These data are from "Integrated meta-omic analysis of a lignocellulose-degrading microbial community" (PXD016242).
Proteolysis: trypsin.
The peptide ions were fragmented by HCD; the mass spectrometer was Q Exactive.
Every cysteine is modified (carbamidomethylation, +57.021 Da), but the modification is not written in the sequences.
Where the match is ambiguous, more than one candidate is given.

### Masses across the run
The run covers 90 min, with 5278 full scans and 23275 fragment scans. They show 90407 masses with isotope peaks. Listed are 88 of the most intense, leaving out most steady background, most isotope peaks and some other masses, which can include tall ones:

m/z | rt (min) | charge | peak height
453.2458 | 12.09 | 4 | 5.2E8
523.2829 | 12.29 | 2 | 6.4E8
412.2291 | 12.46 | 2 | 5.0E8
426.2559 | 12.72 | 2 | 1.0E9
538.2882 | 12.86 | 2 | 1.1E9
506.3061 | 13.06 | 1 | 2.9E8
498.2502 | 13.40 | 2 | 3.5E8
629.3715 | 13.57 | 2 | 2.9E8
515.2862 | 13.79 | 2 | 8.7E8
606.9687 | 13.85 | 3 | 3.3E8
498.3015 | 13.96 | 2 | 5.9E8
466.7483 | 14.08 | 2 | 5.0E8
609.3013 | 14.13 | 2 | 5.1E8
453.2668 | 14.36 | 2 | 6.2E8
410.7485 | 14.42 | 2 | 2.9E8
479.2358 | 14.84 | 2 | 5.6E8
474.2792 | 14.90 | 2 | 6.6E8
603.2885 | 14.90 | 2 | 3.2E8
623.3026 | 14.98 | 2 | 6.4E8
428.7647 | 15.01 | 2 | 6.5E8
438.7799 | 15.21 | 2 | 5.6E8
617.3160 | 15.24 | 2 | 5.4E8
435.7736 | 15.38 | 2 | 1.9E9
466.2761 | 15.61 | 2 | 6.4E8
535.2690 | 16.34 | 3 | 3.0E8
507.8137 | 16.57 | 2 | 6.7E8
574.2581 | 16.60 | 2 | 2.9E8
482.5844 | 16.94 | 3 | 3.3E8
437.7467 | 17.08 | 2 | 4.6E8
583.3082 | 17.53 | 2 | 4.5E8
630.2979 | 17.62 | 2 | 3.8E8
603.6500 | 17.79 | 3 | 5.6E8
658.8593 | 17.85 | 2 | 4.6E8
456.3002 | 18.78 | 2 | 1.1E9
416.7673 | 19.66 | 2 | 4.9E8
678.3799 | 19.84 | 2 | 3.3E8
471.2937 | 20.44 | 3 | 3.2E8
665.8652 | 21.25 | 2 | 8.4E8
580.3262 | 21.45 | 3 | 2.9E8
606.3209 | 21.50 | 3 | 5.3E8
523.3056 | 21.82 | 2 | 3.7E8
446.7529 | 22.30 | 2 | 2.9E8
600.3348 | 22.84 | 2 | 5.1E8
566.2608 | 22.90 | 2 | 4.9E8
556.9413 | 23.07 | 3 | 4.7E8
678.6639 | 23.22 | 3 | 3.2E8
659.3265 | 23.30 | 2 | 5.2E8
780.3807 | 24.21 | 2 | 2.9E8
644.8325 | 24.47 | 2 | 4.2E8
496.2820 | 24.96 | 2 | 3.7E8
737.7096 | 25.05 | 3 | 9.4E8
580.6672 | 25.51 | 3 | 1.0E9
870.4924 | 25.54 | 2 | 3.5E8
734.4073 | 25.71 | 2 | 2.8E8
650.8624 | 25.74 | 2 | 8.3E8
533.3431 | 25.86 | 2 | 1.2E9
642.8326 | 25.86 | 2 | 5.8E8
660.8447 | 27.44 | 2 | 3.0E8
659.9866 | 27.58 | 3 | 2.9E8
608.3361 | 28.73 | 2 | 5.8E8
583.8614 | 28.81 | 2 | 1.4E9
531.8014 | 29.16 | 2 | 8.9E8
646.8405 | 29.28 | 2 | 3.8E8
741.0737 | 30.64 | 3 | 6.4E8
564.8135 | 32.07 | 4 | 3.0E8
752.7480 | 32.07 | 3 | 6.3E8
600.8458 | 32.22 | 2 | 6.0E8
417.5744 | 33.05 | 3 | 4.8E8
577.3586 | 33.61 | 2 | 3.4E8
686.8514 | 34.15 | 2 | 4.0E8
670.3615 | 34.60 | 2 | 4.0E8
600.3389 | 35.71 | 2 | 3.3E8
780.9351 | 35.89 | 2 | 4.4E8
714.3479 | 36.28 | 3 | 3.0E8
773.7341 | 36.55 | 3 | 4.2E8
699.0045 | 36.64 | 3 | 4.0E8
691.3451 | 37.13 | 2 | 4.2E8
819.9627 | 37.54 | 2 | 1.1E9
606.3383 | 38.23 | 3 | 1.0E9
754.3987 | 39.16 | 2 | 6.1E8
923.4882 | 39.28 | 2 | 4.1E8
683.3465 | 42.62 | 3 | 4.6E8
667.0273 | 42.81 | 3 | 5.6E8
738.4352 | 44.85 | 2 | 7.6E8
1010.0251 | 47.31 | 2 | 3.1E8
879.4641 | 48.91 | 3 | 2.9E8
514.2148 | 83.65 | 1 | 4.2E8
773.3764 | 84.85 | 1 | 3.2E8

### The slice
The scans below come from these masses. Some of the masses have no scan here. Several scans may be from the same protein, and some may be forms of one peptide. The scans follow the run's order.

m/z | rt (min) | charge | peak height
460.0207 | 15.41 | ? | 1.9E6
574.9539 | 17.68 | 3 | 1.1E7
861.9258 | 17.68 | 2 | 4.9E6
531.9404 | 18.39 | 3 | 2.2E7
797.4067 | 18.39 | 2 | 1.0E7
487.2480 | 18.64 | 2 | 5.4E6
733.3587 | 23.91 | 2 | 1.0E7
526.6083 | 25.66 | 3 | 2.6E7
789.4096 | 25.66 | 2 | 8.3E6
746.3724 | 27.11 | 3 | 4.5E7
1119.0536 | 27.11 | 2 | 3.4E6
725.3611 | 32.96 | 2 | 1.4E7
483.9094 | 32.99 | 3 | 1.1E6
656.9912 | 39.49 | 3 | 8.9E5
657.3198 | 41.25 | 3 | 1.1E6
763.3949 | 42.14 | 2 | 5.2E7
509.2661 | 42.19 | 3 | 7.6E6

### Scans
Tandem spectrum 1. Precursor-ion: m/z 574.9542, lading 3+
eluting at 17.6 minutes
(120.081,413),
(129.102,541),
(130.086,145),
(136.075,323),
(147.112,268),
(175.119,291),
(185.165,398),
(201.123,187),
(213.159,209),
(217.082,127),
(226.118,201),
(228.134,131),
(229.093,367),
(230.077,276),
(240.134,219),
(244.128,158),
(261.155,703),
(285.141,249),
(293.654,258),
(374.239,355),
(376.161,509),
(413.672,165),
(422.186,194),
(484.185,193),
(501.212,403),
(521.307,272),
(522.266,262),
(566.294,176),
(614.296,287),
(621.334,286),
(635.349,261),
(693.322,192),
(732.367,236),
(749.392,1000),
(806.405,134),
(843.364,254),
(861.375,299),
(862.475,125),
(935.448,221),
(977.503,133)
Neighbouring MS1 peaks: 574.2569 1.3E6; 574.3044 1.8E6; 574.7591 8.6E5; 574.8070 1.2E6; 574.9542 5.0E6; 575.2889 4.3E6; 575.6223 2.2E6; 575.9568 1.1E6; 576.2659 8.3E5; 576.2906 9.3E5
Fragment ions: imm F at 120.081 | y1-H2O at 129.102 | y1-NH3 at 130.086 | y1 at 147.112 | internal-NI at 228.134 | internal-NN at 229.093 | internal-ND at 230.077 | b2-H2O at 240.134 | y2-NH3 at 244.128 | y2 at 261.155 | y3 at 374.239 | internal-NNF at 376.161 | b7-H2O++ at 422.186 | b4-H2O at 501.212 | y4 at 521.307 | b5-H2O at 614.296 | y5 at 635.349 | y6-NH3 at 732.367 | y6 at 749.392 | b7-H2O at 843.364 | b7 at 861.375 | y7 at 862.475 | y8 at 977.503
Sequences that fit:
  EKM[+15.9949]NINDINNFLNK - 99%
From: Acetate kinase (ackA, O52594, Acetivibrio thermocellus)

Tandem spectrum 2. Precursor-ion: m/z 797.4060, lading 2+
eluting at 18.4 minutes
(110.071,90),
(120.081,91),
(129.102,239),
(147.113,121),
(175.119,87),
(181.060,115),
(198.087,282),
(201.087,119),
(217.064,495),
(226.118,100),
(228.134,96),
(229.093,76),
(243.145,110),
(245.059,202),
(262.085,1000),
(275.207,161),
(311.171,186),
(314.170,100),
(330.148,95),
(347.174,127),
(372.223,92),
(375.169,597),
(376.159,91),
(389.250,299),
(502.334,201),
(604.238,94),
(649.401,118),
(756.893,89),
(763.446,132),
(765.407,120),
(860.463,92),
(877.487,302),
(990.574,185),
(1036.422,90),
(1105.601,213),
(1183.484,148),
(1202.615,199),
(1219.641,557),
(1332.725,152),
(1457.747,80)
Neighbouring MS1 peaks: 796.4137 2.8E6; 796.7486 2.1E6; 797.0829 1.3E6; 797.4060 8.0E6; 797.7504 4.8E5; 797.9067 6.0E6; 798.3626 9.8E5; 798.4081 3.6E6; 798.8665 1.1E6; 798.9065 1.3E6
Fragment ions: imm F at 120.081 | y1-H2O at 129.102 | y1 at 147.113 | b2-CH4SO at 198.087 | internal-NI at 228.134 | internal-NN at 229.093 | internal-NK at 243.145 | b2-NH3 at 245.059 | b2 at 262.085 | y2 at 275.207 | b3-CH4SO at 311.171 | a3 at 347.174 | y3-NH3 at 372.223 | b3 at 375.169 | internal-NNF at 376.159 | y3 at 389.250 | y4 at 502.334 | b5 at 604.238 | y5 at 649.401 | y6 at 763.446 | p-CH4SO++ at 765.407 | y7-NH3 at 860.463 | y7 at 877.487 | y8 at 990.574 | y9 at 1105.601 | y10-NH3 at 1202.615 | y10 at 1219.641 | y11 at 1332.725
Sequences that fit:
  M[+15.9949]NINDINNFLNKK - 99%
From: Acetate kinase (ackA, O52594, Acetivibrio thermocellus)

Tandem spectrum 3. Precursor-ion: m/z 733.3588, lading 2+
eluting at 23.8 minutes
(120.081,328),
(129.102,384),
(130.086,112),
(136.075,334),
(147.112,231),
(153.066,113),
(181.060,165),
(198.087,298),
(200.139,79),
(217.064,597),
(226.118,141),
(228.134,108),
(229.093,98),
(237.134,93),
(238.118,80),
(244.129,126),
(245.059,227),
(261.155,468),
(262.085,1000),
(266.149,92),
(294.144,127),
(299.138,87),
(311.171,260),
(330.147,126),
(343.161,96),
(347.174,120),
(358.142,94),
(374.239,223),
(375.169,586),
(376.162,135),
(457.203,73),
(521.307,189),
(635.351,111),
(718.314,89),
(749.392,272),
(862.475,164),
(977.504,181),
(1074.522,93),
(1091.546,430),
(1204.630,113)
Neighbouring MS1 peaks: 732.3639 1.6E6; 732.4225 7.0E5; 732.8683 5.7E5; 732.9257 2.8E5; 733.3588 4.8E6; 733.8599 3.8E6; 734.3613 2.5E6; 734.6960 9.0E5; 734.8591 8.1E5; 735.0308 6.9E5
Relative to scan 2, this peptide measures about 128.09 Da lighter. Recurring here: scan 2's b2, b3 and y1. Shifted by that mass: that scan's y3 to 261.155 (y2 here), y4 to 374.239 (y3 here), y5 to 521.307 (y4 here), y6 to 635.351 (y5 here), y7 to 749.392 (y6 here).
Fragment ions: imm F at 120.081 | y1-H2O at 129.102 | y1-NH3 at 130.086 | y1 at 147.112 | b2-CH4SO at 198.087 | internal-NI-CO at 200.139 | internal-NI at 228.134 | internal-NN at 229.093 | y2-NH3 at 244.129 | b2-NH3 at 245.059 | y2 at 261.155 | b2 at 262.085 | b3-CH4SO at 311.171 | internal-IND at 343.161 | a3 at 347.174 | b3-NH3 at 358.142 | y3 at 374.239 | b3 at 375.169 | internal-NNF at 376.162 | internal-NIND at 457.203 | y4 at 521.307 | y5 at 635.351 | y6 at 749.392 | y7 at 862.475 | y8 at 977.504 | y9-NH3 at 1074.522 | y9 at 1091.546 | y10 at 1204.630
Sequences that fit:
  M[+15.9949]NINDINNFLNK - 99%
From: Acetate kinase (ackA, O52594, Acetivibrio thermocellus)

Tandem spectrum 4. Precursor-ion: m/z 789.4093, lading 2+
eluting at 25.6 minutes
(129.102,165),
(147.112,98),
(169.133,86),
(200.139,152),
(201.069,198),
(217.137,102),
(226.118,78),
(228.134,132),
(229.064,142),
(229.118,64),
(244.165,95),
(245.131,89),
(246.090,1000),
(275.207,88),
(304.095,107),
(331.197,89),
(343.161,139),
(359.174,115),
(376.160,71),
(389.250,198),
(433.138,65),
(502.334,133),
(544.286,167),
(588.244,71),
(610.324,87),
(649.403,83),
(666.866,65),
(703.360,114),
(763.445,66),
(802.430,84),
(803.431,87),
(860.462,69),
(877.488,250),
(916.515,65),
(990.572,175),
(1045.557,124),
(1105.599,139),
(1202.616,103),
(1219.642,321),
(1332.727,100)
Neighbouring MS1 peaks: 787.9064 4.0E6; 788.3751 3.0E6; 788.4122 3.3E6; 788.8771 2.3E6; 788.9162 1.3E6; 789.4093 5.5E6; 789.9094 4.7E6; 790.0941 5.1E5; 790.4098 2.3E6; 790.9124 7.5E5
Against scan 2, this peptide measures about 15.99 Da lighter. The peaks in common include scan 2's y4, y5, y6, y7, y8, y9, y10 and y11. Shifted by that mass: that scan's b2 to 246.090, b3 to 359.174, b5 to 588.244.
Fragment ions: y1-H2O at 129.102 | y1 at 147.112 | internal-NI-CO at 200.139 | internal-NI at 228.134 | b2-NH3 at 229.064 | internal-DI at 229.118 | b2 at 246.090 | y2 at 275.207 | internal-IND at 343.161 | b3 at 359.174 | internal-NNF at 376.160 | y3 at 389.250 | y4 at 502.334 | b5 at 588.244 | y10++ at 610.324 | y5 at 649.403 | y11++ at 666.866 | y6 at 763.445 | y7-NH3 at 860.462 | y7 at 877.488 | y8 at 990.572 | y9 at 1105.599 | y10-NH3 at 1202.616 | y10 at 1219.642 | y11 at 1332.727
Sequences that fit:
  MNINDINNFLNKK - 99%
From: Acetate kinase (ackA, O52594, Acetivibrio thermocellus)

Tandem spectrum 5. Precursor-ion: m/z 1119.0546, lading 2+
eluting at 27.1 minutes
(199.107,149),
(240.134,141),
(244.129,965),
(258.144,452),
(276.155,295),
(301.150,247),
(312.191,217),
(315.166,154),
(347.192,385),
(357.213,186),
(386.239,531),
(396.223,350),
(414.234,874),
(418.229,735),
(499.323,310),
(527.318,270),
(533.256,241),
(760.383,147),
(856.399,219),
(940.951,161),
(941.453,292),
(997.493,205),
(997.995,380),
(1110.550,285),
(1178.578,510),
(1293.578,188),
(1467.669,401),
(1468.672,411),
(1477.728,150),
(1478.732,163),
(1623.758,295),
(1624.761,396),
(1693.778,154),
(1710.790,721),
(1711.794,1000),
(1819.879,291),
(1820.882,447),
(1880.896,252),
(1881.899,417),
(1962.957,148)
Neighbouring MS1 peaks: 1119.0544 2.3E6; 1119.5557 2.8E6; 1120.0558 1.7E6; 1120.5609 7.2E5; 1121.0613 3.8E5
Fragment ions: b3 at 244.129 | y2-H2O at 258.144 | y2 at 276.155 | internal-GISG at 315.166 | y3 at 347.192 | b4 at 357.213 | a5 at 386.239 | b5-H2O at 396.223 | b5 at 414.234 | y4 at 418.229 | a6 at 499.323 | b6 at 527.318 | y5 at 533.256 | y7 at 760.383 | y18++ at 940.951 | y18++ isotope at 941.453 | y19++ at 997.493 | y19++ isotope at 997.995 | p-NH3++ at 1110.550 | y10 at 1178.578 | y13 at 1467.669 | y13 isotope at 1468.672 | b15 at 1477.728 | b15 isotope at 1478.732 | y15 at 1623.758 | y15 isotope at 1624.761 | y16-NH3 at 1693.778 | y16 at 1710.790 | y16 isotope at 1711.794 | b18 at 1819.879 | b18 isotope at 1820.882 | y18 at 1880.896 | y18 isotope at 1881.899
Sequences that fit:
  SGVLGISGVSSDFRDVQDAAEK - 99%
From: Acetate kinase (ackA, O52594, Acetivibrio thermocellus)

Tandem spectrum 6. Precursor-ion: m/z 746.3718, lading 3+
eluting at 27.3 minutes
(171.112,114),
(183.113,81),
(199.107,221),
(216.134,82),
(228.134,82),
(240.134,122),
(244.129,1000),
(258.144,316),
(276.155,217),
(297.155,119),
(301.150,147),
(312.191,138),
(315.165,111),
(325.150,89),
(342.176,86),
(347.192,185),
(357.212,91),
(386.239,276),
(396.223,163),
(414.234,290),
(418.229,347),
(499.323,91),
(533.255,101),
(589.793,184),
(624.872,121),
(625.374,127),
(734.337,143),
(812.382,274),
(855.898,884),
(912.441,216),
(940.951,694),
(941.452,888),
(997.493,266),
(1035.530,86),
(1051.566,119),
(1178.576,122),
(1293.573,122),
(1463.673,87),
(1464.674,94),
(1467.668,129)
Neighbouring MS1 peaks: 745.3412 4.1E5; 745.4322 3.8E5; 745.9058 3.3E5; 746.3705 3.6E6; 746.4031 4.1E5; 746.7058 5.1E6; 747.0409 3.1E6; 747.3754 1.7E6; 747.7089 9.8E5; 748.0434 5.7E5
The same neutral mass as scan 5, in a different charge state and at about the same time. Recurring here: that scan's y2, y3, y4, y5, y10, y13, y18++ and y19++.
Fragment ions: internal-LG at 171.112 | a3 at 216.134 | internal-VQ at 228.134 | b3 at 244.129 | y2-H2O at 258.144 | y2 at 276.155 | internal-GISG at 315.165 | y3 at 347.192 | b4 at 357.212 | a5 at 386.239 | b5-H2O at 396.223 | b5 at 414.234 | y4 at 418.229 | y5 at 533.255 | y10++ at 589.793 | y13++ at 734.337 | y15++ at 812.382 | y16++ at 855.898 | y17++ at 912.441 | y18++ at 940.951 | y18++ isotope at 941.452 | y19++ at 997.493 | y10 at 1178.576 | y13 at 1467.668
Sequences that fit:
  SGVLGISGVSSDFRDVQDAAEK - 99%
From: Acetate kinase (ackA, O52594, Acetivibrio thermocellus)

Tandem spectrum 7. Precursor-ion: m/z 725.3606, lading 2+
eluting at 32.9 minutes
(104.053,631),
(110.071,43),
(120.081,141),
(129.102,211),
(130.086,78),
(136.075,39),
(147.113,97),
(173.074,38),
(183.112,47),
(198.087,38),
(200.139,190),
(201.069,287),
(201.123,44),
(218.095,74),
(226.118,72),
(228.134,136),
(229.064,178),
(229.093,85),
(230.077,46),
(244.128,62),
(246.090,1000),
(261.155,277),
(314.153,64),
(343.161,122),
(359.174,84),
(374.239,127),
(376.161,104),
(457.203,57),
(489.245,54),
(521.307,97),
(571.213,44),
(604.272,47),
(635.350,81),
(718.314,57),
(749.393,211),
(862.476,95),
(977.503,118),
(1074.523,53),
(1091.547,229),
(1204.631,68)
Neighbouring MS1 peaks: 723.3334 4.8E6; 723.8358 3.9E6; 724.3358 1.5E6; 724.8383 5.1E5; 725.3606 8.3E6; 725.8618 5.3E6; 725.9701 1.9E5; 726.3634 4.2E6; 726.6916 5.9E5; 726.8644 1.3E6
Relative to scan 3, this peptide measures about 16.00 Da lighter. Shared peaks include scan 3's y3, y4, y5, y6, y7, y8, y9 and y10. Shifted by that mass: that scan's b2 to 246.090, b3 to 359.174.
Fragment ions: imm M at 104.053 | imm F at 120.081 | y1-H2O at 129.102 | y1-NH3 at 130.086 | y1 at 147.113 | internal-NI-CO at 200.139 | a2 at 218.095 | internal-NI at 228.134 | b2-NH3 at 229.064 | internal-NN at 229.093 | internal-ND at 230.077 | y2-NH3 at 244.128 | b2 at 246.090 | y2 at 261.155 | internal-IND at 343.161 | b3 at 359.174 | y3 at 374.239 | internal-NNF at 376.161 | internal-NIND at 457.203 | internal-INNF at 489.245 | y4 at 521.307 | b5-NH3 at 571.213 | y5 at 635.350 | y6 at 749.393 | y7 at 862.476 | y8 at 977.503 | y9-NH3 at 1074.523 | y9 at 1091.547 | y10 at 1204.631
Sequences that fit:
  MNINDINNFLNK - 99%
From: Acetate kinase (ackA, O52594, Acetivibrio thermocellus)

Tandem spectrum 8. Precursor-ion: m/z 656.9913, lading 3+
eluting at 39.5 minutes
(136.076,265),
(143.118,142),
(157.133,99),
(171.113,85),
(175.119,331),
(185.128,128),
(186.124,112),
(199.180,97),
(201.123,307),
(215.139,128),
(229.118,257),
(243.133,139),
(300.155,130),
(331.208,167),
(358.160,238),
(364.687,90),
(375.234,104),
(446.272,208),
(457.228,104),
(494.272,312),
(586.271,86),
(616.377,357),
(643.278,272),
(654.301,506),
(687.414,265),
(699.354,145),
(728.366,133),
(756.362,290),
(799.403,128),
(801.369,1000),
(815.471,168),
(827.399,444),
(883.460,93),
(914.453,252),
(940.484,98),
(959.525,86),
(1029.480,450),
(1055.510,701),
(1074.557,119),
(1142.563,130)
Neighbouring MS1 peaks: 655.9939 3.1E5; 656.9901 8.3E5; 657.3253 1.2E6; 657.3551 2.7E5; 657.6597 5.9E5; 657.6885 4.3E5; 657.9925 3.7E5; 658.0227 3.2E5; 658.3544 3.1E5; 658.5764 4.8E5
Fragment ions: imm Y at 136.076 | internal-LA-CO at 157.133 | y1 at 175.119 | internal-LA at 185.128 | internal-LD-CO at 201.123 | internal-LD at 229.118 | internal-ALD at 300.155 | y3 at 331.208 | y4 at 494.272 | b6 at 643.278 | y5 at 654.301 | a7 at 728.366 | b7 at 756.362 | a8 at 799.403 | y6 at 801.369 | b8 at 827.399 | y7 at 914.453 | b9 at 940.484 | y8 at 1029.480 | b10 at 1055.510 | y9 at 1142.563
Sequences that fit:
  GDDRAQLALDIFCYGVR - 99%
From: Acetate kinase (ackA, O52594, Acetivibrio thermocellus)

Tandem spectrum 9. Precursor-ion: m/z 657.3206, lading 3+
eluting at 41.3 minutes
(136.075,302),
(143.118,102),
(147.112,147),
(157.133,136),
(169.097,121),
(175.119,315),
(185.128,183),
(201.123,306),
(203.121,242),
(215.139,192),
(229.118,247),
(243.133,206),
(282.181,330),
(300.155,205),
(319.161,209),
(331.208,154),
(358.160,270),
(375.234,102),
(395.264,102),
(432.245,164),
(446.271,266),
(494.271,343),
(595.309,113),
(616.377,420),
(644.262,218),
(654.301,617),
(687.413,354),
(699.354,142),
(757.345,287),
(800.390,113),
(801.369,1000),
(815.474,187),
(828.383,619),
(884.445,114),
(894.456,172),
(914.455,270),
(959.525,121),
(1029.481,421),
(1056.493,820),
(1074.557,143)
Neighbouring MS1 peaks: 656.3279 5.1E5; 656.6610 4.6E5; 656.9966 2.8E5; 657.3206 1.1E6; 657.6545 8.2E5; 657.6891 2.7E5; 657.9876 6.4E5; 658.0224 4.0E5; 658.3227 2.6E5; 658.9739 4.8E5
Against scan 8, the neutral mass is about 0.99 Da heavier. Recurring here: scan 8's y1, y3, y4, y5, y6, y7 and y8. Moved by the same mass: that scan's b6 to 644.262, b7 to 757.345, b8 to 828.383, b10 to 1056.493.
Fragment ions: imm Y at 136.075 | internal-LA-CO at 157.133 | y1 at 175.119 | internal-LA at 185.128 | internal-LD-CO at 201.123 | internal-Q[+0.9840]L-CO at 215.139 | internal-LD at 229.118 | internal-Q[+0.9840]L at 243.133 | internal-ALD at 300.155 | y3 at 331.208 | y4 at 494.271 | b6 at 644.262 | y5 at 654.301 | b7 at 757.345 | a8 at 800.390 | y6 at 801.369 | b8 at 828.383 | y7 at 914.455 | y8 at 1029.481 | b10 at 1056.493
Sequences that fit:
  GDDRAQ[+0.9840]LALDIFCYGVR - 90%
From: Acetate kinase (ackA, O52594, Acetivibrio thermocellus)

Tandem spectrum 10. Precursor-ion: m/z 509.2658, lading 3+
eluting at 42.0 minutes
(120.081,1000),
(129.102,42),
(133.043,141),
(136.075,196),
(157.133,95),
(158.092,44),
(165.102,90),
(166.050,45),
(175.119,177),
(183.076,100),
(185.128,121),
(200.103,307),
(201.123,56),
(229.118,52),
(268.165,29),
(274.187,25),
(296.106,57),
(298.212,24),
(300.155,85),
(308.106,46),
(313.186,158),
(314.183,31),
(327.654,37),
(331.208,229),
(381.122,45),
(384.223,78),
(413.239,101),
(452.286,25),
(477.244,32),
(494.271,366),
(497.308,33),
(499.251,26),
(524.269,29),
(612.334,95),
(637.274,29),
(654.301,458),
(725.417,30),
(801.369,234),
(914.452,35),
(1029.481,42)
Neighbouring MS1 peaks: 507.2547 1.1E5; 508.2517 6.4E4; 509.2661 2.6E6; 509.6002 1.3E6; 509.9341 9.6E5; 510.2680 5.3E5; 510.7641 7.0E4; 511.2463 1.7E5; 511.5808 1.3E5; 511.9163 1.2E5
Relative to scan 8, this peptide measures about 443.18 Da lighter. Shared peaks include scan 8's y1, y3, y4, y5, y6, y7 and y8. Shifted by that mass: that scan's b6 to 200.103 (b2 here), b7 to 313.186 (b3 here), b8 to 384.223 (b4 here), b9 to 497.308 (b5 here), b10 to 612.334 (b6 here).
Fragment ions: imm F at 120.081 | imm C(cam) at 133.043 | imm Y at 136.075 | internal-LA-CO at 157.133 | y1-NH3 at 158.092 | y1 at 175.119 | b2-NH3 at 183.076 | internal-LA at 185.128 | b2 at 200.103 | internal-LD-CO at 201.123 | internal-LD at 229.118 | y2 at 274.187 | internal-LAL at 298.212 | internal-ALD at 300.155 | internal-FC at 308.106 | b3 at 313.186 | y3-NH3 at 314.183 | y5++ at 327.654 | y3 at 331.208 | internal-CYG at 381.122 | b4 at 384.223 | internal-LALD at 413.239 | y4-NH3 at 477.244 | y4 at 494.271 | b5 at 497.308 | b6 at 612.334 | y5-NH3 at 637.274 | y5 at 654.301 | b7 at 725.417 | y6 at 801.369 | y7 at 914.452 | y8 at 1029.481
Sequences that fit:
  AQLALDIFCYGVR - 99%
From: Acetate kinase (ackA, O52594, Acetivibrio thermocellus)

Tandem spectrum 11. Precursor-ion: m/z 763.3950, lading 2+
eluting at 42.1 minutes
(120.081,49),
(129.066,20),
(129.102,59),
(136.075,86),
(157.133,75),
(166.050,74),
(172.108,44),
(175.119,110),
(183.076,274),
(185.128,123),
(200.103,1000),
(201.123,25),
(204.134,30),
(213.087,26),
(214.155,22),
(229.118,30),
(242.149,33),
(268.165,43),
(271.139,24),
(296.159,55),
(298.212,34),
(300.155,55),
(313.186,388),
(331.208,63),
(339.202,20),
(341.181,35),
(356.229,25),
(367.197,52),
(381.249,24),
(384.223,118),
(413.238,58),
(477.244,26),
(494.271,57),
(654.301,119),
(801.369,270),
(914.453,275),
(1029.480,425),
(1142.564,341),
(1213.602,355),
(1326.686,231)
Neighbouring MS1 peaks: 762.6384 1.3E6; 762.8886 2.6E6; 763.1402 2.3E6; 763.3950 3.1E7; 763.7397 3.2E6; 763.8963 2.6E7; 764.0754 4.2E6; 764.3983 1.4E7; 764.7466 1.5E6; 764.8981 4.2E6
Same neutral mass as scan 10, at another charge and at about the same time. The peaks in common include that scan's b4, y1, y3, y4, y5, y6, y7 and y8.
Fragment ions: imm F at 120.081 | imm Y at 136.075 | internal-LA-CO at 157.133 | a2 at 172.108 | y1 at 175.119 | b2-NH3 at 183.076 | internal-LA at 185.128 | b2 at 200.103 | internal-LD-CO at 201.123 | internal-QL-CO at 214.155 | internal-LD at 229.118 | internal-QL at 242.149 | b3-NH3 at 296.159 | internal-LAL at 298.212 | internal-ALD at 300.155 | b3 at 313.186 | y3 at 331.208 | a4 at 356.229 | b4-NH3 at 367.197 | b4 at 384.223 | internal-LALD at 413.238 | y4-NH3 at 477.244 | y4 at 494.271 | y5 at 654.301 | y6 at 801.369 | y7 at 914.453 | y8 at 1029.480 | y9 at 1142.564 | y10 at 1213.602 | y11 at 1326.686
Sequences that fit:
  AQLALDIFCYGVR - 99%
From: Acetate kinase (ackA, O52594, Acetivibrio thermocellus)

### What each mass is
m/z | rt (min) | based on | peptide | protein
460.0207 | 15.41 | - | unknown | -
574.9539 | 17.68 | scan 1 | EKM[+15.9949]NINDINNFLNK | ackA
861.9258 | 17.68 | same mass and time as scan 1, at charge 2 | EKM[+15.9949]NINDINNFLNK | ackA
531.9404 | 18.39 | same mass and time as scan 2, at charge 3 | M[+15.9949]NINDINNFLNKK | ackA
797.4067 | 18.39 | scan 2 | M[+15.9949]NINDINNFLNKK | ackA
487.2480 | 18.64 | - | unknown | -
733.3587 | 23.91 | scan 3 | M[+15.9949]NINDINNFLNK | ackA
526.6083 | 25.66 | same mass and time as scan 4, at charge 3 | MNINDINNFLNKK | ackA
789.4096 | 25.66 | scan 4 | MNINDINNFLNKK | ackA
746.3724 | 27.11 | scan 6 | SGVLGISGVSSDFRDVQDAAEK | ackA
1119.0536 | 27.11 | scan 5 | SGVLGISGVSSDFRDVQDAAEK | ackA
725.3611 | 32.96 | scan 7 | MNINDINNFLNK | ackA
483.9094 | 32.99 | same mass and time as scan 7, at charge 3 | MNINDINNFLNK | ackA
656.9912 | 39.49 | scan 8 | GDDRAQLALDIFCYGVR | ackA
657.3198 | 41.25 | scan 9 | GDDRAQ[+0.9840]LALDIFCYGVR | ackA
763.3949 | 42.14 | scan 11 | AQLALDIFCYGVR | ackA
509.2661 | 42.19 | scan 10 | AQLALDIFCYGVR | ackA

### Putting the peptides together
- Scans 1, 2, 3, 4, 5, 6, 7, 8, 9, 10 and 11: 6 peptides of Acetate kinase (ackA, O52594, Acetivibrio thermocellus). These scans cover residues 257-310 of its 399 residues.